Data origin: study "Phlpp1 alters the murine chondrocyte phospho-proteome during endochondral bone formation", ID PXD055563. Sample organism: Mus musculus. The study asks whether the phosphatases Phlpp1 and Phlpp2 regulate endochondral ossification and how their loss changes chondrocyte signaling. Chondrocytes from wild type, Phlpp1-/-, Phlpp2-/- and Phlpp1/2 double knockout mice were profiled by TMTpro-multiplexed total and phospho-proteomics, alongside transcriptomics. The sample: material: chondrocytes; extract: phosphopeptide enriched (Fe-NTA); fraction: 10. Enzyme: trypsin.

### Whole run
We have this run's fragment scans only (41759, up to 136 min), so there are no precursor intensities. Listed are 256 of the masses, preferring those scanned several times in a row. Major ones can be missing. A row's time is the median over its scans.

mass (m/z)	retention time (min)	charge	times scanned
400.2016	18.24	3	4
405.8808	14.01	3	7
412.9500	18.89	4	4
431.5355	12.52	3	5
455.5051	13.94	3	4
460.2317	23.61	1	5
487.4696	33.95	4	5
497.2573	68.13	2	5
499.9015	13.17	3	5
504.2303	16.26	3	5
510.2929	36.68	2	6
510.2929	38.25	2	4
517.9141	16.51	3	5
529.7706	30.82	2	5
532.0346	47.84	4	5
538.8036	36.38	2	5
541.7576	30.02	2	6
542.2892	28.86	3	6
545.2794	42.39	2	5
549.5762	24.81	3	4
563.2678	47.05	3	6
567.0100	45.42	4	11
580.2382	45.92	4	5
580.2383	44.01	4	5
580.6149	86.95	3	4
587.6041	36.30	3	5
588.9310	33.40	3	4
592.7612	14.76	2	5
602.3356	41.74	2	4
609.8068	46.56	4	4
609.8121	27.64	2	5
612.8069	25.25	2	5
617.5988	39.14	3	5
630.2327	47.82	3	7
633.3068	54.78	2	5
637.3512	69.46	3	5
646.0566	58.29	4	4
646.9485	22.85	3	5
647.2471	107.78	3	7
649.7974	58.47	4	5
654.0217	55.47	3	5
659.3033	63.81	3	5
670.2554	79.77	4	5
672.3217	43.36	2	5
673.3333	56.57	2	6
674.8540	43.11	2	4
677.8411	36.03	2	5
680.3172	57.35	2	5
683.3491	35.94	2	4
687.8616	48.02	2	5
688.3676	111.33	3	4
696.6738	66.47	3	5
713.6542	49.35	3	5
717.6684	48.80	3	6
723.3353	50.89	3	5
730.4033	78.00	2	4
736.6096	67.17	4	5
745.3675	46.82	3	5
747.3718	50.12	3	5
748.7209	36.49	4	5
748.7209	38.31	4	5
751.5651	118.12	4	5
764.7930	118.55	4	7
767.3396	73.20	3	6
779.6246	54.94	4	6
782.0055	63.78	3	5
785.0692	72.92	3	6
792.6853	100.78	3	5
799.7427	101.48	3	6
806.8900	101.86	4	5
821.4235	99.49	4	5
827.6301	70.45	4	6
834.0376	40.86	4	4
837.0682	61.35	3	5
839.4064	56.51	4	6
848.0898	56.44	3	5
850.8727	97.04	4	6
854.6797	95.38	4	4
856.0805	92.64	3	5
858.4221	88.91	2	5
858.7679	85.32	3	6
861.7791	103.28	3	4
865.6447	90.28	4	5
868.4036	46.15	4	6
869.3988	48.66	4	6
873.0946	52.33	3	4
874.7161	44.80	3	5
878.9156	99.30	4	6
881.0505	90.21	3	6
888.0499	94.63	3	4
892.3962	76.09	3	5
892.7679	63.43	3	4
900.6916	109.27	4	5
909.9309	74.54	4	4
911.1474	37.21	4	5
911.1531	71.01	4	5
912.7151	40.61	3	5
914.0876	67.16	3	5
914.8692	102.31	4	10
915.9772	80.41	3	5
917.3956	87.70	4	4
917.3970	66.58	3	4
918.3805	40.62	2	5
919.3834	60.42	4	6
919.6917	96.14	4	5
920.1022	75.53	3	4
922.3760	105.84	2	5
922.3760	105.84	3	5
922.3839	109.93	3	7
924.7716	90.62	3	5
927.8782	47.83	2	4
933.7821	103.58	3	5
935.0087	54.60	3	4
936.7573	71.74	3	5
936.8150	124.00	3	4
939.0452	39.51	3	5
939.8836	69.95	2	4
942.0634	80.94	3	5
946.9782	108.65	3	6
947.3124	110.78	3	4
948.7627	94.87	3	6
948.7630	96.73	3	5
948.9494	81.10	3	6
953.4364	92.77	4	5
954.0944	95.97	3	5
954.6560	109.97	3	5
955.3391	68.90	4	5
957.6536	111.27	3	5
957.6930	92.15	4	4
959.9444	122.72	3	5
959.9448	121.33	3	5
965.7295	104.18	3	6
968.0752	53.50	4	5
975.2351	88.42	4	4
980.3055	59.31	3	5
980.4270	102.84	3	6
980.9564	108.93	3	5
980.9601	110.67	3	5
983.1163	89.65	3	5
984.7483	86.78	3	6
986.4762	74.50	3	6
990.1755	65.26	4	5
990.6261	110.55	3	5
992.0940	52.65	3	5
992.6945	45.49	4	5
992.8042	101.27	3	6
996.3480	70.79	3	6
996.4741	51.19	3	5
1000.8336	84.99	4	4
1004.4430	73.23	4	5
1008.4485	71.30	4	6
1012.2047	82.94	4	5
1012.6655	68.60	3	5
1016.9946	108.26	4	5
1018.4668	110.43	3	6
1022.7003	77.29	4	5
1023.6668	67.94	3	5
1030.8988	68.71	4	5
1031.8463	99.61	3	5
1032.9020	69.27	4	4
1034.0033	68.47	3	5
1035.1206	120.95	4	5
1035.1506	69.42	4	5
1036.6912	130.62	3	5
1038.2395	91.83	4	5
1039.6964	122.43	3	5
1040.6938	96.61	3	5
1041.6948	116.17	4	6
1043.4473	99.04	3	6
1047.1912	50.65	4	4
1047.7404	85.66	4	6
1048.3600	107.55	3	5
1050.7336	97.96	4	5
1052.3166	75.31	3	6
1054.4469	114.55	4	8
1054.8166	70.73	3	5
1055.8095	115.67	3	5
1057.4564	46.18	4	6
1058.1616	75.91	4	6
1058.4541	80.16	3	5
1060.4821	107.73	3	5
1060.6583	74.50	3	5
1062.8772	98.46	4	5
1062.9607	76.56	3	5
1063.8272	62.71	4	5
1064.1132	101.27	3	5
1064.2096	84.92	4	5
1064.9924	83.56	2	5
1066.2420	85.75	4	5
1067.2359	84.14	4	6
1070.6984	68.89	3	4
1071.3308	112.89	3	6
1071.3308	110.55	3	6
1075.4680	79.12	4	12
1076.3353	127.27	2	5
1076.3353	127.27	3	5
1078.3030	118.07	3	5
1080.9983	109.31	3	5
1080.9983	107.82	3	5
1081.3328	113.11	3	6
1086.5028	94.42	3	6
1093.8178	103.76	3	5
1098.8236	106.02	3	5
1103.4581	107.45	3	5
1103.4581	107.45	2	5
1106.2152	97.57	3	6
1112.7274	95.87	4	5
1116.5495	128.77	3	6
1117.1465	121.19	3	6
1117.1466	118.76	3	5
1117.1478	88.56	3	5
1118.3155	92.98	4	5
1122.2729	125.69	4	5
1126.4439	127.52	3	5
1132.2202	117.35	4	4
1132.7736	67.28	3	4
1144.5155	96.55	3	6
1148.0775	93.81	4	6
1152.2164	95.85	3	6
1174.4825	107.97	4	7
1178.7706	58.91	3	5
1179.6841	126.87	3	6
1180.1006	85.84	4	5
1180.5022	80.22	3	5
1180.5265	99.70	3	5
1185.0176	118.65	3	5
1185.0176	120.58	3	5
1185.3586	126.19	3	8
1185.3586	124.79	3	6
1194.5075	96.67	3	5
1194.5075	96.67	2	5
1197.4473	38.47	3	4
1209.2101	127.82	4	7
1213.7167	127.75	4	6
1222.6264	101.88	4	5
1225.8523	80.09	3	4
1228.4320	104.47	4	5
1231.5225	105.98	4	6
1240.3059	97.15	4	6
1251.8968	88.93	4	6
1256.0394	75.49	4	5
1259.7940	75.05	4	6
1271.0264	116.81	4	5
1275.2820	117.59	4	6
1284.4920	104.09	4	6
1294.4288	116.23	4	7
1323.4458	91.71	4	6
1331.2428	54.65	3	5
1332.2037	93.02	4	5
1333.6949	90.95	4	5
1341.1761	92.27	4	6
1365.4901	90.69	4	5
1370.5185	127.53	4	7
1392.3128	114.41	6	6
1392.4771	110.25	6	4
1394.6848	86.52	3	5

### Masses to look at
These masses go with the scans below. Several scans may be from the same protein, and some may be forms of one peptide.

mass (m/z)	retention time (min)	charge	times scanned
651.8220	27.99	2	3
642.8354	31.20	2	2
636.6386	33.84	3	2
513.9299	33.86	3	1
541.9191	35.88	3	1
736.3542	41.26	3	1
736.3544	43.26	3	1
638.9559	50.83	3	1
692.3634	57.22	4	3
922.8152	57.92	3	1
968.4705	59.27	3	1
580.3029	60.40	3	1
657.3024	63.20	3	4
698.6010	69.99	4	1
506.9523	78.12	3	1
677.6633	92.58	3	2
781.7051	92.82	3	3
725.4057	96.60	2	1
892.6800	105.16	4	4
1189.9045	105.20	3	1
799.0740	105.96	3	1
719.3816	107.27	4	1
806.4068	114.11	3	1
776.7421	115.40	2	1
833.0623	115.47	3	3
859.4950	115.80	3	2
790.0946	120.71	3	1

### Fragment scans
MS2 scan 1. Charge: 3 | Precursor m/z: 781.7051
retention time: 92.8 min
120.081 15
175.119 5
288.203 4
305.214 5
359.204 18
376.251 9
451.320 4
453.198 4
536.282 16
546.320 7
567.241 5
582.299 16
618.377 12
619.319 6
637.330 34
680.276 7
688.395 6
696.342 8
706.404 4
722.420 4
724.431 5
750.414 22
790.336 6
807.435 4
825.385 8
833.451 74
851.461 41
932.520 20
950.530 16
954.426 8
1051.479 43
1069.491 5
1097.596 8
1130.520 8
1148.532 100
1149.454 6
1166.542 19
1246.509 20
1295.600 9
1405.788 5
Top candidate: (tmtpro)-AC(cam)TLTVFPPEENPGS(ph)PSR
ID confidence: 0.99
From: Kelch-like protein 9 (Klhl9, Q6ZPT1)
Peak identities: 120.081 is imm F; 175.119 is y1; 305.214 is whole tag; 359.204 is y3; 376.251 is b1; 453.198 is internal PPEE; 536.282 is b2; 567.241 is internal PPEEN; 582.299 is y6-H3PO4; 619.319 is b3-H2O; 637.330 is b3; 680.276 is y6; 696.342 is y7-H3PO4; 722.420 is a4; 750.414 is b4; 825.385 is y8-H3PO4; 833.451 is b5-H2O; 851.461 is b5; 932.520 is b6-H2O; 950.530 is b6; 954.426 is y9-H3PO4; 1051.479 is y10-H3PO4; 1097.596 is b7; 1148.532 is y11-H3PO4; 1149.454 is y10; 1246.509 is y11; 1295.600 is y12-H3PO4

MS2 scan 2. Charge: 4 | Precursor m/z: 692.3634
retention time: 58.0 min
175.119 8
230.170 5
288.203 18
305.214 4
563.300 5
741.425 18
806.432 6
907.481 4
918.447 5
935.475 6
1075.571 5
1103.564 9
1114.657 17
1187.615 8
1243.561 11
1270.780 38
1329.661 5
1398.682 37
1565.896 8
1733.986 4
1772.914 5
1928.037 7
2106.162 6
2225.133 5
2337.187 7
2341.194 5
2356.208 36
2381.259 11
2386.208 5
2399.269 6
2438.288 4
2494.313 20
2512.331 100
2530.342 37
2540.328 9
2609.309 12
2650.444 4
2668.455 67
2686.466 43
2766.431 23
Top candidate: (tmtpro)-EESREPAPES(ph)PK(tmtpro)PAGVEIR
ID confidence: 0.99
From: Dihydropyrimidinase-like 3 (Dpysl3, E9PWE8)
Peak identities: 175.119 is y1; 288.203 is y2; 305.214 is whole tag; 563.300 is b2; 741.425 is y7; 806.432 is b4; 907.481 is y14-H2O^2; 918.447 is b5-NH3; 935.475 is b5; 1075.571 is a7; 1103.564 is b7; 1270.780 is y9; 1329.661 is b9; 1398.682 is b10-H3PO4; 1565.896 is y12-H3PO4; 1733.986 is y14-H3PO4; 1928.037 is b12-H3PO4; 2106.162 is y17-H3PO4; 2381.259 is b17-H3PO4; 2766.431 is precursor

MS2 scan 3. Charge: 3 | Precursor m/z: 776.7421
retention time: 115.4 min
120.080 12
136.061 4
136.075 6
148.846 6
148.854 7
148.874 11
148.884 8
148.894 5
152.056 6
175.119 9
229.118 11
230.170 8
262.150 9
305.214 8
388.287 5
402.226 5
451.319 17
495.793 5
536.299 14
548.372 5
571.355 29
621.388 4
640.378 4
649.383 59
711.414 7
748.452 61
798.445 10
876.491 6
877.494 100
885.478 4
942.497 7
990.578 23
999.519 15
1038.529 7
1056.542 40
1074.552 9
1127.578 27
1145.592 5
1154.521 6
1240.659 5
Top candidate: (tmtpro)-SGSIVELLAGGGSSC(triox)SPVLSR
ID confidence: 0.35
Alternative assignments: something unlisted (confidence 0.65)
From: Huntingtin (Htt, P42859), if the peptide is right
Peak identities: 175.119 is y1; 229.118 is internal VE; 262.150 is y2; 305.214 is whole tag; 536.299 is b3; 571.355 is y5; 621.388 is a4; 640.378 is y6-H2O; 649.383 is b4; 748.452 is b5; 877.494 is b6; 990.578 is b7

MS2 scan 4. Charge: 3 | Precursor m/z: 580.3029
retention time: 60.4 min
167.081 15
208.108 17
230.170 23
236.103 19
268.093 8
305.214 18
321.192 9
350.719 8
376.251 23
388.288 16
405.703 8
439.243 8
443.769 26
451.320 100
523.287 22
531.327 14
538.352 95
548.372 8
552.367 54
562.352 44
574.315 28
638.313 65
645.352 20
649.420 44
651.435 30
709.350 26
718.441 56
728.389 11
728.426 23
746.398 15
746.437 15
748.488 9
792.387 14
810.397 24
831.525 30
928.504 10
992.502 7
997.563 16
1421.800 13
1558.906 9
Top candidate: (tmtpro)-AM(ox)DATLS(ph)PTK(tmtpro)
ID confidence: 0.99
From: Microtubule-actin cross-linking factor 1, isoforms 1/2/3/4 (Macf1, Q9QXZ0)
Peak identities: 305.214 is whole tag; 376.251 is b1; 451.320 is y1; 523.287 is b2; 552.367 is y2; 574.315 is b3-CH4SO; 638.313 is b3; 645.352 is b4-CH4SO; 649.420 is y3; 709.350 is b4; 718.441 is y4-H3PO4; 746.398 is b5-CH4SO; 792.387 is b5-H2O; 810.397 is b5; 831.525 is y5-H3PO4; 992.502 is b7-H3PO4

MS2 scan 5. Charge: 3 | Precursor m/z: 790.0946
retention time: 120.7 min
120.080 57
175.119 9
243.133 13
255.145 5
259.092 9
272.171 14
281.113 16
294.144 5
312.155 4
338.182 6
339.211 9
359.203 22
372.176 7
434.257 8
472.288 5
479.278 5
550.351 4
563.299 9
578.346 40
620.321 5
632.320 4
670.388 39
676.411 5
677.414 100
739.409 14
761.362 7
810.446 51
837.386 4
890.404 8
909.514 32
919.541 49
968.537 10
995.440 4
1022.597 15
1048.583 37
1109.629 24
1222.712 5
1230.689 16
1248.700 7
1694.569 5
Top candidate: (tmtpro)-SSVVIEELSLVAS(ph)PTLSPR
ID confidence: 0.99
From: Serine/threonine-protein kinase N2 (Pkn2, Q8BWW9)
Peak identities: 175.119 is y1; 243.133 is internal IE; 255.145 is y2-NH3; 259.092 is internal EE; 272.171 is y2; 359.203 is y3; 372.176 is internal IEE; 472.288 is y4; 479.278 is b2; 550.351 is a3; 578.346 is b3; 670.388 is y6; 677.414 is b4; 739.409 is y7-H3PO4; 810.446 is y8-H3PO4; 837.386 is y7; 890.404 is y8-H2O; 909.514 is y9-H3PO4; 919.541 is b6; 1022.597 is y10-H3PO4; 1048.583 is b7; 1109.629 is y11-H3PO4; 1222.712 is y12-H3PO4; 1230.689 is b9-H2O; 1248.700 is b9

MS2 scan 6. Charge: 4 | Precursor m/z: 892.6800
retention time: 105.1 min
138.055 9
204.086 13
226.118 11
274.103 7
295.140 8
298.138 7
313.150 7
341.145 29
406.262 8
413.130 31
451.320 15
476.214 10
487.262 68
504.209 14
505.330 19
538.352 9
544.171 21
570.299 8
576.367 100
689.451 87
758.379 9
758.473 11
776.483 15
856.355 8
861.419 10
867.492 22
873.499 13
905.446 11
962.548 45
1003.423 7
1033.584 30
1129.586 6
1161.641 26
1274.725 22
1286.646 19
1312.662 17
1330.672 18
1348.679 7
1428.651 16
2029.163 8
Top candidate: (tmtpro)-TVAISDAAQLPQDYC(cam)TTPGGTLFSTT(ph)PGGTR
ID confidence: 0.85
Alternative assignments: something unlisted (confidence 0.15)
From: Eukaryotic translation initiation factor 4E-binding protein 2 (Eif4ebp2, P70445)
Peak identities: 226.118 is internal PQ; 274.103 is internal SDA; 313.150 is internal TPGG; 341.145 is internal PQD; 406.262 is b1; 487.262 is y5; 504.209 is internal PQDY; 505.330 is b2; 570.299 is y6-H3PO4; 576.367 is b3; 689.451 is b4; 758.379 is y8-H3PO4; 758.473 is b5-H2O; 776.483 is b5; 856.355 is y8; 873.499 is b6-H2O; 905.446 is y9-H3PO4; 962.548 is b7; 1003.423 is y9; 1033.584 is b8; 1161.641 is b9; 1274.725 is b10; 1330.672 is y14-H3PO4; 1428.651 is y14

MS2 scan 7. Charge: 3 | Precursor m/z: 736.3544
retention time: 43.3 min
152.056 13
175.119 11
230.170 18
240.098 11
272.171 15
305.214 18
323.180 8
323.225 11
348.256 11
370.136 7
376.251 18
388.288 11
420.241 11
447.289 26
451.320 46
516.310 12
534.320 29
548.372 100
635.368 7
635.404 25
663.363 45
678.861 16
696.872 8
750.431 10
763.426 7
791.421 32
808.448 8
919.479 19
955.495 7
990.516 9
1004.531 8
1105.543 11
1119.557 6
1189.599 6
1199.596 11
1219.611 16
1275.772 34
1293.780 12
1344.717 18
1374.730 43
Top candidate: (tmtpro)-AASEQQADAS(ph)GGDSPK(tmtpro)
ID confidence: 0.99
From: Forkhead box protein K1 (Foxk1, P42128)
Peak identities: 305.214 is whole tag; 348.256 is a1; 376.251 is b1; 447.289 is b2; 451.320 is y1; 516.310 is b3-H2O; 534.320 is b3; 548.372 is y2; 635.368 is a4; 635.404 is y3; 663.363 is b4; 750.431 is y4; 763.426 is a5; 791.421 is b5; 919.479 is b6; 990.516 is b7; 1004.531 is y8-H3PO4; 1105.543 is b8; 1119.557 is y9-H3PO4

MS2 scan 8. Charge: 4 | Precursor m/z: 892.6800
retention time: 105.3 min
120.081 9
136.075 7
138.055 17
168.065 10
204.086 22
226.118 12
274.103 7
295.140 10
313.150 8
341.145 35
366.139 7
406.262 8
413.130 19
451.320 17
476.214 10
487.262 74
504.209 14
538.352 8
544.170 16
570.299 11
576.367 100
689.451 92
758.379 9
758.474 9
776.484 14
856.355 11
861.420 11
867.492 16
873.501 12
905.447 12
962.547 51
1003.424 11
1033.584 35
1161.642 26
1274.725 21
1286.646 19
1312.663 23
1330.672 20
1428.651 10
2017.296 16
Same precursor as scan 6 and at about the same time. Shared peaks include scan 6's b7, b8, b9, b10, y5, y8, y9 and y14.
Top candidate: (tmtpro)-TVAISDAAQLPQDYC(cam)TTPGGTLFSTT(ph)PGGTR
ID confidence: 0.85
Alternative assignments: something unlisted (confidence 0.15)
From: Eukaryotic translation initiation factor 4E-binding protein 2 (Eif4ebp2, P70445)
Peak identities: 120.081 is imm F; 136.075 is imm Y; 226.118 is internal PQ; 274.103 is internal SDA; 313.150 is internal TPGG; 341.145 is internal PQD; 406.262 is b1; 487.262 is y5; 504.209 is internal PQDY; 570.299 is y6-H3PO4; 576.367 is b3; 689.451 is b4; 758.379 is y8-H3PO4; 758.474 is b5-H2O; 776.484 is b5; 856.355 is y8; 873.501 is b6-H2O; 905.447 is y9-H3PO4; 962.547 is b7; 1003.424 is y9; 1033.584 is b8; 1161.642 is b9; 1274.725 is b10; 1330.672 is y14-H3PO4; 1428.651 is y14

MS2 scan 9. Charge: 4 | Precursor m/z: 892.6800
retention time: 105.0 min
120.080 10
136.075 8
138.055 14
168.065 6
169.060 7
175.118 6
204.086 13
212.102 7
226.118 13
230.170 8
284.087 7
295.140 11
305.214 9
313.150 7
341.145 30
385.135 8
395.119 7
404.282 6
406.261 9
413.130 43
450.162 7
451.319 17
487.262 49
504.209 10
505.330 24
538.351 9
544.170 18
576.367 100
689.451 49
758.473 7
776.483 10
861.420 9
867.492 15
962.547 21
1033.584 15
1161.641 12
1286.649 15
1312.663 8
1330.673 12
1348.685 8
Top candidate: (tmtpro)-TVAISDAAQLPQDYC(cam)TT(ph)PGGTLFSTTPGGTR
ID confidence: 0.35
Alternative assignments: (tmtpro)-TVAISDAAQLPQDY(ph)C(cam)TTPGGTLFSTTPGGTR (confidence 0.20); (tmtpro)-TVAISDAAQLPQDYC(cam)TTPGGTLFSTT(ph)PGGTR (confidence 0.10); (tmtpro)-TVAISDAAQLPQDYC(cam)T(ph)TPGGTLFSTTPGGTR (confidence 0.05); something unlisted (confidence 0.30)
Too few site-determining ions to place the modification firmly.
From: Eukaryotic translation initiation factor 4E-binding protein 2 (Eif4ebp2, P70445), if the peptide is right
Peak identities under the best match: 120.080 is imm F; 136.075 is imm Y; 175.118 is y1; 212.102 is internal PGG; 226.118 is internal PQ; 305.214 is whole tag; 313.150 is internal PGGT; 341.145 is internal PQD; 406.261 is b1; 487.262 is y5; 504.209 is internal PQDY; 505.330 is b2; 576.367 is b3; 689.451 is b4; 758.473 is b5-H2O; 776.483 is b5; 962.547 is b7; 1033.584 is b8; 1161.641 is b9; 1330.673 is y14-H2O; 1348.685 is y14

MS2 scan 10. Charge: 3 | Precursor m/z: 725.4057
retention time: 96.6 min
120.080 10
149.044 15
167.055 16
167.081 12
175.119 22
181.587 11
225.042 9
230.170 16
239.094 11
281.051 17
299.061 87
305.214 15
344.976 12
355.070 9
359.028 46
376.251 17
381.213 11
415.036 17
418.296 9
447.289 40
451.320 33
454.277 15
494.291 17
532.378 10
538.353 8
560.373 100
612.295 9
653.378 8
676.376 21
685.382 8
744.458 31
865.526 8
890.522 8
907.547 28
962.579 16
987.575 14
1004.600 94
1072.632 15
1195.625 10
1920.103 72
Top candidate: (tmtpro)-AALPSLTNPPSLS(ph)PIRR
ID confidence: 0.45
Alternative assignments: (tmtpro)-AALPSLTNPPS(ph)LSPIRR (confidence 0.40)
Too few site-determining ions to place the modification firmly.
From: Huntingtin (Htt, P42859)
Peak identities under the best match: 175.119 is y1; 305.214 is whole tag; 376.251 is b1; 447.289 is b2; 454.277 is y8-H3PO4^2; 532.378 is a3; 560.373 is b3; 744.458 is b5; 907.547 is y8-H3PO4; 1004.600 is y9-H3PO4; 1072.632 is b8

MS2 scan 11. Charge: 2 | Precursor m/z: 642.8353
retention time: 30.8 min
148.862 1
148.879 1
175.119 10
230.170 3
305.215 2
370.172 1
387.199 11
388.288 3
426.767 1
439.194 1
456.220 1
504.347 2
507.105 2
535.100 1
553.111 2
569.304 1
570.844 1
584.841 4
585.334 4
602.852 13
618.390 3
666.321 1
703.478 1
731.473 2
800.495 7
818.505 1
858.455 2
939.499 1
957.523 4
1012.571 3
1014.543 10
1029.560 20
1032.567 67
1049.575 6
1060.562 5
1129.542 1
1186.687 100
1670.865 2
Top candidate: unassigned

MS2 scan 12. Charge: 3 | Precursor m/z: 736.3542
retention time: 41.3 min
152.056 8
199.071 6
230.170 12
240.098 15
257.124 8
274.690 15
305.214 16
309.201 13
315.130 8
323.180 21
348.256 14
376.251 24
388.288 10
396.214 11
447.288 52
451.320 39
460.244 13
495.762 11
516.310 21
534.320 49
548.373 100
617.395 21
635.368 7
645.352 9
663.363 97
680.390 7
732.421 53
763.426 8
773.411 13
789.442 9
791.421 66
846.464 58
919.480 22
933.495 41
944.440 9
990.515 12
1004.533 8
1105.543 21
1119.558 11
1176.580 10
The same precursor as scan 7, but 2 min earlier. A modification may sit on another residue here, which would move the fragments between the two sites. The peaks in common include that scan's b3, b4, b5, b6, b7, b8, y1 and y2.
Top candidate: (tmtpro)-AASEQQADASGGDS(ph)PK(tmtpro)
ID confidence: 0.99
From: Forkhead box protein K1 (Foxk1, P42128)
Peak identities: 257.124 is internal QQ; 274.690 is y2^2; 305.214 is whole tag; 309.201 is y3-H3PO4^2; 315.130 is internal QAD; 348.256 is a1; 376.251 is b1; 447.288 is b2; 451.320 is y1; 516.310 is b3-H2O; 534.320 is b3; 548.373 is y2; 617.395 is y3-H3PO4; 635.368 is a4; 645.352 is b4-H2O; 663.363 is b4; 732.421 is y4-H3PO4; 763.426 is a5; 773.411 is b5-H2O; 789.442 is y5-H3PO4; 791.421 is b5; 846.464 is y6-H3PO4; 919.480 is b6; 933.495 is y7-H3PO4; 944.440 is y6; 990.515 is b7; 1004.533 is y8-H3PO4; 1105.543 is b8; 1119.558 is y9-H3PO4; 1176.580 is b9

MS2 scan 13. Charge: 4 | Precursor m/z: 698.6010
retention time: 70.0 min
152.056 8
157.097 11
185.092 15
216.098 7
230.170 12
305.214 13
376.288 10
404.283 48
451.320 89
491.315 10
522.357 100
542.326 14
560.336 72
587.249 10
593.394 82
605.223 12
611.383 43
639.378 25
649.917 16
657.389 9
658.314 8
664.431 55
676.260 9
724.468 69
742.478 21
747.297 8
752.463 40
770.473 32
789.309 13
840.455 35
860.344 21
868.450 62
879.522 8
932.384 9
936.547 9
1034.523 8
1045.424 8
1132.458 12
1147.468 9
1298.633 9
Top candidate: (tmtpro)-VSS(ph)PLPSPSAM(ox)SDAANSQAAAK(tmtpro)
ID confidence: 0.90
From: Transcriptional repressor p66-beta (Gatad2b, Q8VHR5)
Peak identities: 157.097 is internal PS-CO; 185.092 is internal PS; 216.098 is internal SQ; 305.214 is whole tag; 376.288 is a1; 404.283 is b1; 451.320 is y1; 491.315 is b2; 522.357 is y2; 560.336 is b3-H3PO4; 587.249 is internal PSPSAM(ox); 593.394 is y3; 605.223 is internal PSAM(ox)SD; 657.389 is b4-H3PO4; 658.314 is b3; 664.431 is y4; 770.473 is b5-H3PO4; 840.455 is a5; 868.450 is b5; 879.522 is y6; 1034.523 is b7-H2O

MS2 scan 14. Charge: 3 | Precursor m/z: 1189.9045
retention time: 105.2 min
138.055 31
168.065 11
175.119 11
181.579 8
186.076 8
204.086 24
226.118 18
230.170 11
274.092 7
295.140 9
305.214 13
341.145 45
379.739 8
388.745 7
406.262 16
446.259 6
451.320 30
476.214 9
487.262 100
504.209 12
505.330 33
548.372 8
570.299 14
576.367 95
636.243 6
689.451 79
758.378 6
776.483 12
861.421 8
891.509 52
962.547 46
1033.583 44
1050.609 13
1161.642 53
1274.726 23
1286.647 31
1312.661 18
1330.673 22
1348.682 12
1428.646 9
The same neutral mass as scan 6, in a different charge state and at about the same time. Shared peaks include scan 6's b4, b5, b7, b8, b9, b10, y5 and y14.
Top candidate: (tmtpro)-TVAISDAAQLPQDYC(cam)TTPGGTLFSTT(ph)PGGTR
ID confidence: 0.95
From: Eukaryotic translation initiation factor 4E-binding protein 2 (Eif4ebp2, P70445)
Peak identities: 175.119 is y1; 226.118 is internal PQ; 305.214 is whole tag; 341.145 is internal PQD; 406.262 is b1; 487.262 is y5; 504.209 is internal PQDY; 505.330 is b2; 548.372 is a3; 570.299 is y6-H3PO4; 576.367 is b3; 689.451 is b4; 758.378 is y8-H3PO4; 776.483 is b5; 891.509 is b6; 962.547 is b7; 1033.583 is b8; 1161.642 is b9; 1274.726 is b10; 1330.673 is y14-H3PO4; 1428.646 is y14

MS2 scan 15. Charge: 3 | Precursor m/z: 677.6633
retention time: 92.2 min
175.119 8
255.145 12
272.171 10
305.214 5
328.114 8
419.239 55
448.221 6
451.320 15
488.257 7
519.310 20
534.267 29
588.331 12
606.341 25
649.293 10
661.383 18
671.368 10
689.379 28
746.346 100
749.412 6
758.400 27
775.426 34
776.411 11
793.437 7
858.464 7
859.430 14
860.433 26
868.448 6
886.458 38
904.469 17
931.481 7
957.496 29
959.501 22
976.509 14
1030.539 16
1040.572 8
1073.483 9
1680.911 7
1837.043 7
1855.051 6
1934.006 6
Top candidate: (tmtpro)-DVSTS(ph)QAVLPDDFPR
ID confidence: 0.60
Alternative assignments: (tmtpro)-DVST(ph)SQAVLPDDFPR (confidence 0.35)
Too few site-determining ions to place the modification firmly.
From: Insulin-like growth factor 2 (Igf2, P09535)
Peak identities under the best match: 175.119 is y1; 255.145 is y2-NH3; 272.171 is y2; 305.214 is whole tag; 328.114 is internal PDD; 419.239 is y3; 519.310 is b2; 534.267 is y4; 588.331 is b3-H2O; 606.341 is b3; 649.293 is y5; 689.379 is b4-H2O; 746.346 is y6; 776.411 is b5-H3PO4; 859.430 is y7; 904.469 is b6-H3PO4; 1073.483 is b7

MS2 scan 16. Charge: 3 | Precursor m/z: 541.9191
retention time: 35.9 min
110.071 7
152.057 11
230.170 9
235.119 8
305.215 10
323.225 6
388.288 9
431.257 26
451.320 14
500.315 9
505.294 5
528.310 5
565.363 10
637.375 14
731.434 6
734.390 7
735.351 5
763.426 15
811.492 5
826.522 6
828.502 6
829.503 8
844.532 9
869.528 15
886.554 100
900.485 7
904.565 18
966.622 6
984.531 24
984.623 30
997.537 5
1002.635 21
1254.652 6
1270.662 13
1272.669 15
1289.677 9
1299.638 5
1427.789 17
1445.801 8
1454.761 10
Top candidate: (tmtpro)-GS(ph)PHS(ph)EGGK(tmtpro)
ID confidence: 0.99
From: Nuclear receptor corepressor 2 (Ncor2, Q9WU42)
Peak identities: 110.071 is imm H; 305.215 is whole tag; 431.257 is b2-H3PO4; 451.320 is y1; 528.310 is b3-H3PO4; 565.363 is y3; 763.426 is y5-H3PO4; 900.485 is y6-H3PO4; 997.537 is y7-H3PO4

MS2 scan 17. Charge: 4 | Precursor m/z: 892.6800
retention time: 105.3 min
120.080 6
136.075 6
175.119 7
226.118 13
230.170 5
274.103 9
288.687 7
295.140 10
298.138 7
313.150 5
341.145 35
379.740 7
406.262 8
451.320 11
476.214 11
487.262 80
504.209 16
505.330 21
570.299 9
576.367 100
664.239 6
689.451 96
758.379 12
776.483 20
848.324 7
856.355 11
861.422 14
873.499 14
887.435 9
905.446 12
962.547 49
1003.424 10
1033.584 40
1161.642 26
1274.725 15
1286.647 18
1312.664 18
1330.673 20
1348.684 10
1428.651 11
The same precursor as scan 6 and at about the same time. Recurring here: scan 6's b7, b8, b9, b10, y5, y8, y9 and y14.
Top candidate: (tmtpro)-TVAISDAAQLPQDYC(cam)TTPGGTLFSTT(ph)PGGTR
ID confidence: 0.95
From: Eukaryotic translation initiation factor 4E-binding protein 2 (Eif4ebp2, P70445)
Peak identities: 120.080 is imm F; 136.075 is imm Y; 175.119 is y1; 226.118 is internal PQ; 274.103 is internal SDA; 313.150 is internal TPGG; 341.145 is internal PQD; 406.262 is b1; 487.262 is y5; 504.209 is internal PQDY; 505.330 is b2; 570.299 is y6-H3PO4; 576.367 is b3; 664.239 is internal PQDYC(cam); 689.451 is b4; 758.379 is y8-H3PO4; 776.483 is b5; 856.355 is y8; 873.499 is b6-H2O; 905.446 is y9-H3PO4; 962.547 is b7; 1003.424 is y9; 1033.584 is b8; 1161.642 is b9; 1274.725 is b10; 1330.673 is y14-H3PO4; 1428.651 is y14

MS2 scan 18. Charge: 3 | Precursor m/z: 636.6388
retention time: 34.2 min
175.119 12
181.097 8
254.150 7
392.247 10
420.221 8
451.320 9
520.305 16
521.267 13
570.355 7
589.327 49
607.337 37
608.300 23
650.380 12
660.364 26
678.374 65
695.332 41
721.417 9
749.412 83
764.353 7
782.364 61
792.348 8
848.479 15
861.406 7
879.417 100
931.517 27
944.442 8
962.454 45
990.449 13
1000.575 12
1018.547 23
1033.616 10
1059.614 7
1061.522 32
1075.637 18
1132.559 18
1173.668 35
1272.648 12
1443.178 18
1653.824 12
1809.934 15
Top candidate: (tmtpro)-SQSAAVT(ph)PSSSTSSAR
ID confidence: 0.99
From: Proteasomal ubiquitin receptor ADRM1 (Adrm1, Q9JKV1)
Peak identities: 175.119 is y1; 392.247 is b1; 420.221 is y4; 520.305 is b2; 521.267 is y5; 589.327 is b3-H2O; 607.337 is b3; 608.300 is y6; 650.380 is a4; 660.364 is b4-H2O; 678.374 is b4; 695.332 is y7; 721.417 is a5; 749.412 is b5; 764.353 is y8-H2O; 782.364 is y8; 848.479 is b6; 861.406 is y9-H2O; 879.417 is y9; 931.517 is b7-H3PO4; 962.454 is y10-H3PO4; 1061.522 is y11-H3PO4; 1132.559 is y12-H3PO4

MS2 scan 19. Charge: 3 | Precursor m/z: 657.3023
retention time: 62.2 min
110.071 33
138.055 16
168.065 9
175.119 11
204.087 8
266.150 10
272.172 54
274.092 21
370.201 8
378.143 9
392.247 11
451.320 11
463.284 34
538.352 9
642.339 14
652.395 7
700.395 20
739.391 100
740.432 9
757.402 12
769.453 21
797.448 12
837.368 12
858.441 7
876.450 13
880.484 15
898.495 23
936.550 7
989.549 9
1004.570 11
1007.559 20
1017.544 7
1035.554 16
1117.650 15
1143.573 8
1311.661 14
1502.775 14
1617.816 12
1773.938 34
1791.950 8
Top candidate: (tmtpro)-SAPAS(ph)PTHPGLMS(ph)PR
ID confidence: 0.98
From: Forkhead box protein K1 (Foxk1, P42128)
Peak identities: 110.071 is imm H; 175.119 is y1; 272.172 is y2; 370.201 is y7-H3PO4^2; 392.247 is b1; 463.284 is b2; 642.339 is y6-H3PO4; 700.395 is b5-H3PO4; 739.391 is y7-H3PO4; 797.448 is b6-H3PO4; 837.368 is y7; 876.450 is y8-H3PO4; 898.495 is b7-H3PO4; 1035.554 is b8-H3PO4

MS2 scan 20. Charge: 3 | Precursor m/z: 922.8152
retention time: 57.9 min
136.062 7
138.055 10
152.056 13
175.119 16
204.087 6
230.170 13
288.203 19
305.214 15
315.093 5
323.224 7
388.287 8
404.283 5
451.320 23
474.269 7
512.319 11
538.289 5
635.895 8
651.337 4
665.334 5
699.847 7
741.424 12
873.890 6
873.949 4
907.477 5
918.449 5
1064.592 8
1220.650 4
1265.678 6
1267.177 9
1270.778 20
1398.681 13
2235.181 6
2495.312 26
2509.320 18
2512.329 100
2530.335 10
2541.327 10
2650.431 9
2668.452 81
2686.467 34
The same neutral mass as scan 2, in a different charge state and at about the same time. The peaks in common include that scan's y1, y2, y7 and y9.
Top candidate: (tmtpro)-EESREPAPES(ph)PK(tmtpro)PAGVEIR
ID confidence: 0.90
From: Dihydropyrimidinase-like 3 (Dpysl3, E9PWE8)
Peak identities: 175.119 is y1; 288.203 is y2; 305.214 is whole tag; 635.895 is y9^2; 665.334 is b9^2; 699.847 is b10-H3PO4^2; 741.424 is y7; 907.477 is y14-H2O^2; 918.449 is b5-NH3; 1270.778 is y9; 1398.681 is b10-H3PO4

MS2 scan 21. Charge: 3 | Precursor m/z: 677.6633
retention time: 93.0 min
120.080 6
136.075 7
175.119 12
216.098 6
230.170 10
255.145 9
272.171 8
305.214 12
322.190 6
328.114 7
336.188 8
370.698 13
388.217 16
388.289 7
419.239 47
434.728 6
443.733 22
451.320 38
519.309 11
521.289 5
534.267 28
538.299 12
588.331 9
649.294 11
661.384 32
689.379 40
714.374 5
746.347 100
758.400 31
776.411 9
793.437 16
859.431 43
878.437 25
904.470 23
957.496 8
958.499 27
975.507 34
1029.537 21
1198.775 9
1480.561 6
Top candidate: (tmtpro)-DVS(ph)TSQAVLPDDFPR
ID confidence: 0.70
Alternative assignments: (tmtpro)-DVST(ph)SQAVLPDDFPR (confidence 0.15); (tmtpro)-DVSTS(ph)QAVLPDDFPR (confidence 0.15)
Too few site-determining ions to place the modification firmly.
From: Insulin-like growth factor 2 (Igf2, P09535)
Peak identities under the best match: 120.080 is imm F; 175.119 is y1; 216.098 is internal SQ; 255.145 is y2-NH3; 272.171 is y2; 305.214 is whole tag; 328.114 is internal PDD; 419.239 is y3; 519.309 is b2; 534.267 is y4; 588.331 is b3-H3PO4; 649.294 is y5; 689.379 is b4-H3PO4; 746.347 is y6; 776.411 is b5-H3PO4; 859.431 is y7; 904.470 is b6-H3PO4; 958.499 is y8; 975.507 is b7-H3PO4; 1029.537 is y9

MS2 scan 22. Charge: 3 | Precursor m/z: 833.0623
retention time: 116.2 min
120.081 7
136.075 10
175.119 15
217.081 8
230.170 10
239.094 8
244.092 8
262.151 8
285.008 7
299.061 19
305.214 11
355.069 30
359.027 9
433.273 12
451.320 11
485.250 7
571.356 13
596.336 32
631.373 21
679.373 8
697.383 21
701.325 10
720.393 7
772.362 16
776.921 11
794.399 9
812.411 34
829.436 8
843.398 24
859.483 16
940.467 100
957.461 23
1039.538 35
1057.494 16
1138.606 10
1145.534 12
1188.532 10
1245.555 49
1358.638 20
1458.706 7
Top candidate: (tmtpro)-SGS(ph)IVELLAGGGSSC(cam)S(ph)PVLSR
ID confidence: 0.40
Alternative assignments: (tmtpro)-S(ph)GSIVELLAGGGSSC(cam)S(ph)PVLSR (confidence 0.20); (tmtpro)-SGS(ph)IVELLAGGGSS(ph)C(cam)SPVLSR (confidence 0.10); (tmtpro)-SGS(ph)IVELLAGGGS(ph)SC(cam)SPVLSR (confidence 0.10); something unlisted (confidence 0.20)
Too few site-determining ions to place the modification firmly.
From: Huntingtin (Htt, P42859), if the peptide is right
Peak identities under the best match: 175.119 is y1; 262.151 is y2; 305.214 is whole tag; 571.356 is y5; 631.373 is b4-H3PO4; 859.483 is b6-H3PO4; 957.461 is b6; 1145.534 is y12-H3PO4
Likely interfering peptide: (tmtpro)-AGYTDQVVIGMDVAASEFYR (3+, m/z 832.75): 433.273 is b2; 485.250 is y3; 596.336 is b3; 697.383 is b4; 701.325 is y5; 772.362 is y6; 812.411 is b5; 843.398 is y7; 940.467 is b6; 1039.538 is b7; 1057.494 is y9; 1138.606 is b8; 1188.532 is y10; 1245.555 is y11; 1358.638 is y12

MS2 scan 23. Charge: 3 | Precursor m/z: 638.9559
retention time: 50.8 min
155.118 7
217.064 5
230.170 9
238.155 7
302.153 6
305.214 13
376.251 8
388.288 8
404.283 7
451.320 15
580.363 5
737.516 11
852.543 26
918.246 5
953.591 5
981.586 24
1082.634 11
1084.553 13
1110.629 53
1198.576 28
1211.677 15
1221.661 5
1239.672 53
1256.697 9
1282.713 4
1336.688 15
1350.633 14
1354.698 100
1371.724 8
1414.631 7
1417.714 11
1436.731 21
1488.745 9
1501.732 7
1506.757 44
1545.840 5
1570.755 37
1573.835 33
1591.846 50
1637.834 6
Top candidate: (tmtpro)-K(tmtpro)DEEEDM(ox)S(ph)LD
ID confidence: 0.99
From: Proteasomal ubiquitin receptor ADRM1 (Adrm1, Q9JKV1)
Peak identities: 305.214 is whole tag; 737.516 is b1; 852.543 is b2; 953.591 is a3; 981.586 is b3; 1082.634 is a4; 1110.629 is b4; 1211.677 is a5; 1221.661 is b5-H2O; 1239.672 is b5; 1336.688 is b6-H2O; 1354.698 is b6; 1501.732 is b7; 1570.755 is b8-H3PO4

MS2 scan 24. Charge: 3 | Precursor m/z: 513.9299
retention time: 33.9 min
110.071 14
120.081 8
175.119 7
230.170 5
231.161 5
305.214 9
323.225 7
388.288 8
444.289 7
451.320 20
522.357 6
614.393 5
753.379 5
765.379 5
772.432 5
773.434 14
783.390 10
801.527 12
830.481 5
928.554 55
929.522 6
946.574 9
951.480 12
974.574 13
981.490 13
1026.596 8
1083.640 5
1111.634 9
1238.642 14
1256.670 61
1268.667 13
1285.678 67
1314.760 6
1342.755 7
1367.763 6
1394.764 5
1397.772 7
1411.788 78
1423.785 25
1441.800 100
Top candidate: (tmtpro)-RPTPAFHS(ph)SR
ID confidence: 0.50
Alternative assignments: (tmtpro)-RPTPAFHSS(ph)R (confidence 0.40)
Too few site-determining ions to place the modification firmly.
From: Microtubule-actin cross-linking factor 1, isoforms 1/2/3/4 (Macf1, Q9QXZ0)
Peak identities under the best match: 110.071 is imm H; 120.081 is imm F; 175.119 is y1; 231.161 is b1^2; 305.214 is whole tag; 783.390 is y7-H3PO4; 946.574 is a6; 974.574 is b6; 981.490 is y9-H3PO4; 1083.640 is a7; 1111.634 is b7

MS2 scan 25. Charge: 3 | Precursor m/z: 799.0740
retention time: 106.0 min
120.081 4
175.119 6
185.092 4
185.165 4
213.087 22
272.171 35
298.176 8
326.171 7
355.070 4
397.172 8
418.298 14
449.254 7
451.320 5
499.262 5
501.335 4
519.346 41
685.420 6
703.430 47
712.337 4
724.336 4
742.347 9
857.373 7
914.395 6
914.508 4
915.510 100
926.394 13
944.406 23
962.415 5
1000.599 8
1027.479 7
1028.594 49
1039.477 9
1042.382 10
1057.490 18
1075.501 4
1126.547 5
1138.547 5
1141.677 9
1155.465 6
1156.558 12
Top candidate: (tmtpro)-LTPSPDIIVLSDNEASS(ph)PR
ID confidence: 0.90
Alternative assignments: (tmtpro)-LTPSPDIIVLSDNEAS(ph)SPR (confidence 0.10)
Too few site-determining ions to place the modification firmly.
From: Transcriptional repressor p66-beta (Gatad2b, Q8VHR5)
Peak identities under the best match: 175.119 is y1; 185.092 is internal PS; 213.087 is internal PD; 272.171 is y2; 326.171 is internal PDI; 397.172 is internal PSPD; 418.298 is b1; 499.262 is y5-H3PO4; 501.335 is b2-H2O; 519.346 is b2; 685.420 is b4-H2O; 703.430 is b4; 742.347 is y7-H3PO4; 857.373 is y8-H3PO4; 915.510 is b6; 944.406 is y9-H3PO4; 1000.599 is a7; 1028.594 is b7; 1042.382 is y9; 1057.490 is y10-H3PO4; 1141.677 is b8; 1155.465 is y10; 1156.558 is y11-H3PO4

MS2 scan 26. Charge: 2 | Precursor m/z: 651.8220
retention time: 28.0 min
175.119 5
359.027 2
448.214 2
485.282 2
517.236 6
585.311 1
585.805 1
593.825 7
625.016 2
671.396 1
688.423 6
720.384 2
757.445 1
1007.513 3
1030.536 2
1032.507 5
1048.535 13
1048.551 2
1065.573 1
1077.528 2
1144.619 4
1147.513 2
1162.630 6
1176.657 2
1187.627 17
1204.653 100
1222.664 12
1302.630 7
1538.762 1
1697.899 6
Top candidate: (tmtpro)-AALQS(ph)SDAR
ID confidence: 0.85
Alternative assignments: something unlisted (confidence 0.15)
From: EF-hand and coiled-coil domain-containing protein 1 (Efcc1, Q9JJF6)
Peak identities: 175.119 is y1; 448.214 is y4; 517.236 is y5-H3PO4; 671.396 is b4-NH3; 688.423 is b4; 757.445 is b5-H3PO4; 1030.536 is b8-H3PO4; 1302.630 is precursor

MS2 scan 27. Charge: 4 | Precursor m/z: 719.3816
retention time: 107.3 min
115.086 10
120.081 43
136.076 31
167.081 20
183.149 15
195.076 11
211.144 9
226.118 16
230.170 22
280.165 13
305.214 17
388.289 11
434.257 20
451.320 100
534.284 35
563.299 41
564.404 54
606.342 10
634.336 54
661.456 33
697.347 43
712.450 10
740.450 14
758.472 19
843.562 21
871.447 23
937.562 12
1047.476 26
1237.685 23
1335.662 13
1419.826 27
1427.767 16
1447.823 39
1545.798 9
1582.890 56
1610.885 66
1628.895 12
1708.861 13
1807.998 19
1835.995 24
Top candidate: (tmtpro)-EEAPAS(ph)PLRPLYPQIS(ph)PLK(tmtpro)
ID confidence: 0.99
From: Forkhead box protein K1 (Foxk1, P42128)
Peak identities: 136.076 is imm Y; 183.149 is internal PL-CO; 211.144 is internal PL; 226.118 is internal PQ; 305.214 is whole tag; 434.257 is b1; 451.320 is y1; 563.299 is b2; 564.404 is y2; 606.342 is a3; 634.336 is b3; 661.456 is y3; 740.450 is internal PLRPLY; 843.562 is y5-H3PO4; 871.447 is b6-H3PO4; 1237.685 is b9-H3PO4; 1335.662 is b9; 1447.823 is b11-H3PO4; 1545.798 is b11; 1610.885 is b12-H3PO4; 1708.861 is b12; 1835.995 is b14-H3PO4

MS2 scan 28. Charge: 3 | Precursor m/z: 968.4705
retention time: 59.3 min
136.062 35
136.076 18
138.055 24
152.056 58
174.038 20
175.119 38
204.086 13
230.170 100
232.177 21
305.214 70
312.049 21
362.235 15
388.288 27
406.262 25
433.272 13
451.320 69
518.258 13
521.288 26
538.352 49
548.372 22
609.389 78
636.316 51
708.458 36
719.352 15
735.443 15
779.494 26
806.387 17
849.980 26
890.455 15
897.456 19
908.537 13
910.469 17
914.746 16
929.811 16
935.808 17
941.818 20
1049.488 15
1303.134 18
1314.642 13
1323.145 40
Top candidate: (tmtpro)-TDDTS(ph)GEDNDEK(tmtpro)EAVASK(tmtpro)
ID confidence: 0.55
Alternative assignments: (tmtpro)-TDDT(ph)SGEDNDEK(tmtpro)EAVASK(tmtpro) (confidence 0.45)
Too few site-determining ions to place the modification firmly.
From: Nuclear receptor corepressor 2 (Ncor2, Q9WU42)
Peak identities under the best match: 305.214 is whole tag; 406.262 is b1; 451.320 is y1; 521.288 is b2; 538.352 is y2; 609.389 is y3; 636.316 is b3; 708.458 is y4; 719.352 is b4-H2O; 735.443 is y8^2; 779.494 is y5; 806.387 is b5-H3PO4; 849.980 is y10^2; 908.537 is y6; 935.808 is precursor-H3PO4^3; 1049.488 is b14-H3PO4^2

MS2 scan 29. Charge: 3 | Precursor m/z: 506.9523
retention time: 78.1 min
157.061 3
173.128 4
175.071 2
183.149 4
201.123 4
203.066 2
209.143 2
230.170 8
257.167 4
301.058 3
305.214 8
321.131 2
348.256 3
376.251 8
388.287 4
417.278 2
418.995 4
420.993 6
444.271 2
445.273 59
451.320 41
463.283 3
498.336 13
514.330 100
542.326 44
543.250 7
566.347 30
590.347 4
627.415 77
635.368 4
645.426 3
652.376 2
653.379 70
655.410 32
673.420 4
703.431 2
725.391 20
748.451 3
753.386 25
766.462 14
Top candidate: (tmtpro)-AS(ph)PLLSDK(tmtpro)
ID confidence: 0.99
From: Dedicator of cytokinesis protein 4 (Dock4, P59764)
Peak identities: 173.128 is internal LS-CO; 175.071 is internal SD-CO; 201.123 is internal LS; 203.066 is internal SD; 305.214 is whole tag; 348.256 is a1; 376.251 is b1; 445.273 is b2-H3PO4; 451.320 is y1; 542.326 is b3-H3PO4; 543.250 is b2; 566.347 is y2; 635.368 is y3-H2O; 653.379 is y3; 655.410 is b4-H3PO4; 725.391 is a4; 748.451 is y4-H2O; 753.386 is b4; 766.462 is y4

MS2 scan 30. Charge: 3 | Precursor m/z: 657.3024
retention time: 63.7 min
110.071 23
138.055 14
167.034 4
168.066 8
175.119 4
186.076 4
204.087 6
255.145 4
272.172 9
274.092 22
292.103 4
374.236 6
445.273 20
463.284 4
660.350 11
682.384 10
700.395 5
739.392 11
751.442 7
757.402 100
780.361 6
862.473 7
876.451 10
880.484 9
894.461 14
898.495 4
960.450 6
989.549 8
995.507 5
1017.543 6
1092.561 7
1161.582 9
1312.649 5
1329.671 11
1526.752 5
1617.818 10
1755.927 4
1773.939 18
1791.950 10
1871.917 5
Top candidate: (tmtpro)-S(ph)APAS(ph)PTHPGLMSPR
ID confidence: 0.98
From: Forkhead box protein K1 (Foxk1, P42128)
Peak identities: 110.071 is imm H; 175.119 is y1; 255.145 is y2-NH3; 272.172 is y2; 445.273 is b2-H3PO4; 660.350 is y6; 739.392 is y7-H2O; 757.402 is y7; 780.361 is b5-H3PO4; 876.451 is y8-H2O; 894.461 is y8; 995.507 is y9; 1092.561 is y10; 1161.582 is y11-H3PO4; 1329.671 is y13-H3PO4

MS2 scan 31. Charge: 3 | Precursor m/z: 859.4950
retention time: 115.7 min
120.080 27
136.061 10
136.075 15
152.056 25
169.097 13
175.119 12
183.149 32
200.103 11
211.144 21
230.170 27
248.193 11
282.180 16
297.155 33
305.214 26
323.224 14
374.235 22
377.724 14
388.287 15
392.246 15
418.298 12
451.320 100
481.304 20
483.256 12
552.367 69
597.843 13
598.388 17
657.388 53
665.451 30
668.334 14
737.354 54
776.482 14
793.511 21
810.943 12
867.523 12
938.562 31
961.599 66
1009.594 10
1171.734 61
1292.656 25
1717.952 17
Top candidate: (tmtpro)-S(ph)PVSPLAAQGIPLPAQLTK(tmtpro)
ID confidence: 0.85
Alternative assignments: (tmtpro)-SPVS(ph)PLAAQGIPLPAQLTK(tmtpro) (confidence 0.10)
Too few site-determining ions to place the modification firmly.
From: BTB/POZ domain-containing protein KCTD15 (Kctd15, Q8K0E1)
Peak identities under the best match: 169.097 is internal PA; 183.149 is internal PL-CO; 200.103 is internal AQ; 211.144 is internal PL; 282.180 is internal PLA; 297.155 is internal PAQ; 305.214 is whole tag; 451.320 is y1; 481.304 is y6^2; 552.367 is y2; 657.388 is b4-H3PO4; 665.451 is y3; 668.334 is b3; 737.354 is b4-H2O; 776.482 is y4-NH3; 793.511 is y4; 867.523 is b6-H3PO4; 938.562 is b7-H3PO4; 961.599 is y6; 1009.594 is b8-H3PO4; 1171.734 is y8; 1292.656 is b10

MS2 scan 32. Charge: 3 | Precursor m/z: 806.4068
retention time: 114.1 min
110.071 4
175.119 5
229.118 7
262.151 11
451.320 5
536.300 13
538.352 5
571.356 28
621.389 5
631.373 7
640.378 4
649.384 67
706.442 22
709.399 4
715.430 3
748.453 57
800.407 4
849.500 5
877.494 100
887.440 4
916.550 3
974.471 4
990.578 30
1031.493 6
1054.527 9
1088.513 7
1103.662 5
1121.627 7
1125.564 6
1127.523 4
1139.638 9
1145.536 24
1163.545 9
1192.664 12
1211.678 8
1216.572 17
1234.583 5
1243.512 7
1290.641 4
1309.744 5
Top candidate: (tmtpro)-SGSIVELLAGGGSSC(cam)S(ph)PVLSR
ID confidence: 0.99
From: Huntingtin (Htt, P42859)
Peak identities: 175.119 is y1; 229.118 is internal VE; 262.151 is y2; 536.300 is b3; 571.356 is y5; 621.389 is a4; 631.373 is b4-H2O; 640.378 is y6-H3PO4; 649.384 is b4; 748.453 is b5; 800.407 is precursor-H2O^3; 849.500 is a6; 877.494 is b6; 887.440 is y8-H3PO4; 974.471 is y9-H3PO4; 990.578 is b7; 1031.493 is y10-H3PO4; 1088.513 is y11-H3PO4; 1103.662 is b8; 1145.536 is y12-H3PO4; 1216.572 is y13-H3PO4; 1243.512 is y12

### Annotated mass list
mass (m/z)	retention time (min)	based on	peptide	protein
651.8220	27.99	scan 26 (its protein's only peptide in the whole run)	(tmtpro)-AALQS(ph)SDAR	Efcc1 (rests on one peptide)
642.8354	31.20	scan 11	no label	-
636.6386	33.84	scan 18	(tmtpro)-SQSAAVT(ph)PSSSTSSAR	Adrm1
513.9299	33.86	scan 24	(tmtpro)-RPTPAFHS(ph)SR (site uncertain)	Macf1
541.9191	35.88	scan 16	(tmtpro)-GS(ph)PHS(ph)EGGK(tmtpro)	Ncor2
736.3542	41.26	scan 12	(tmtpro)-AASEQQADASGGDS(ph)PK(tmtpro)	Foxk1
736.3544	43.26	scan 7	(tmtpro)-AASEQQADAS(ph)GGDSPK(tmtpro)	Foxk1
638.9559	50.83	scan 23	(tmtpro)-K(tmtpro)DEEEDM(ox)S(ph)LD	Adrm1
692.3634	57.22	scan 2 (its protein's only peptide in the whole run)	(tmtpro)-EESREPAPES(ph)PK(tmtpro)PAGVEIR	Dpysl3 (rests on one peptide)
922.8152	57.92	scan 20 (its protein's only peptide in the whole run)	(tmtpro)-EESREPAPES(ph)PK(tmtpro)PAGVEIR	Dpysl3 (rests on one peptide)
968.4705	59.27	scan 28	(tmtpro)-TDDTS(ph)GEDNDEK(tmtpro)EAVASK(tmtpro) (site uncertain)	Ncor2
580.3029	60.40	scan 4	(tmtpro)-AM(ox)DATLS(ph)PTK(tmtpro)	Macf1
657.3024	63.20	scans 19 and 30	(tmtpro)-S(ph)APAS(ph)PTHPGLMSPR	Foxk1
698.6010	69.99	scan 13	(tmtpro)-VSS(ph)PLPSPSAM(ox)SDAANSQAAAK(tmtpro)	Gatad2b
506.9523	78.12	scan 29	(tmtpro)-AS(ph)PLLSDK(tmtpro)	Dock4
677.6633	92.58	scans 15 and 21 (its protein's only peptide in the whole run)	(tmtpro)-DVS(ph)TSQAVLPDDFPR (site uncertain)	Igf2 (rests on one peptide)
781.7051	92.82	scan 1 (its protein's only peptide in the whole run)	(tmtpro)-AC(cam)TLTVFPPEENPGS(ph)PSR	Klhl9 (rests on one peptide)
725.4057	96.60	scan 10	(tmtpro)-AALPSLTNPPSLS(ph)PIRR (site uncertain)	Htt
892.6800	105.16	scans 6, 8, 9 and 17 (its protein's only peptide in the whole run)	(tmtpro)-TVAISDAAQLPQDYC(cam)TTPGGTLFSTT(ph)PGGTR	Eif4ebp2 (rests on one peptide)
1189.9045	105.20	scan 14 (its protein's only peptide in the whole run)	(tmtpro)-TVAISDAAQLPQDYC(cam)TTPGGTLFSTT(ph)PGGTR	Eif4ebp2 (rests on one peptide)
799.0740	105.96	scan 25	(tmtpro)-LTPSPDIIVLSDNEASS(ph)PR (site uncertain)	Gatad2b
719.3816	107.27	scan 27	(tmtpro)-EEAPAS(ph)PLRPLYPQIS(ph)PLK(tmtpro)	Foxk1
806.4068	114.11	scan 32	(tmtpro)-SGSIVELLAGGGSSC(cam)S(ph)PVLSR	Htt
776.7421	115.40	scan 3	(tmtpro)-SGSIVELLAGGGSSC(triox)SPVLSR (only a guess)	Htt, if the peptide is right
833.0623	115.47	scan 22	(tmtpro)-SGS(ph)IVELLAGGGSSC(cam)S(ph)PVLSR (only a guess)	Htt, if the peptide is right
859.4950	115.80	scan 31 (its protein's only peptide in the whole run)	(tmtpro)-S(ph)PVSPLAAQGIPLPAQLTK(tmtpro) (site uncertain)	Kctd15 (rests on one peptide)
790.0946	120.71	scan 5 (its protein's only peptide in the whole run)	(tmtpro)-SSVVIEELSLVAS(ph)PTLSPR	Pkn2 (rests on one peptide)

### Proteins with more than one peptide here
- Scans 4 and 24: 2 peptides of Microtubule-actin cross-linking factor 1, isoforms 1/2/3/4 (Macf1, Q9QXZ0). These scans cover residues 4452-4461 and 7237-7246 of its 7354 residues.
- Scans 7, 12, 19, 27 and 30: 3 peptides of Forkhead box protein K1 (Foxk1, P42128). These scans cover residues 194-212, 272-287 and 402-416 of its 719 residues.
- Scans 10 and 32: 2 peptides of Huntingtin (Htt, P42859). These scans cover residues 396-416 and 1147-1163 of its 3119 residues. Scans 3 and 22 may belong here too.
- Scans 13 and 25: 2 peptides of Transcriptional repressor p66-beta (Gatad2b, Q8VHR5). These scans cover residues 120-138 and 333-354 of its 594 residues.
- Scans 16 and 28: 2 peptides of Nuclear receptor corepressor 2 (Ncor2, Q9WU42). These scans cover residues 546-563 and 2151-2159 of its 2472 residues.
- Scans 18 and 23: 2 peptides of Proteasomal ubiquitin receptor ADRM1 (Adrm1, Q9JKV1). These scans cover residues 211-226 and 398-407 of its 407 residues.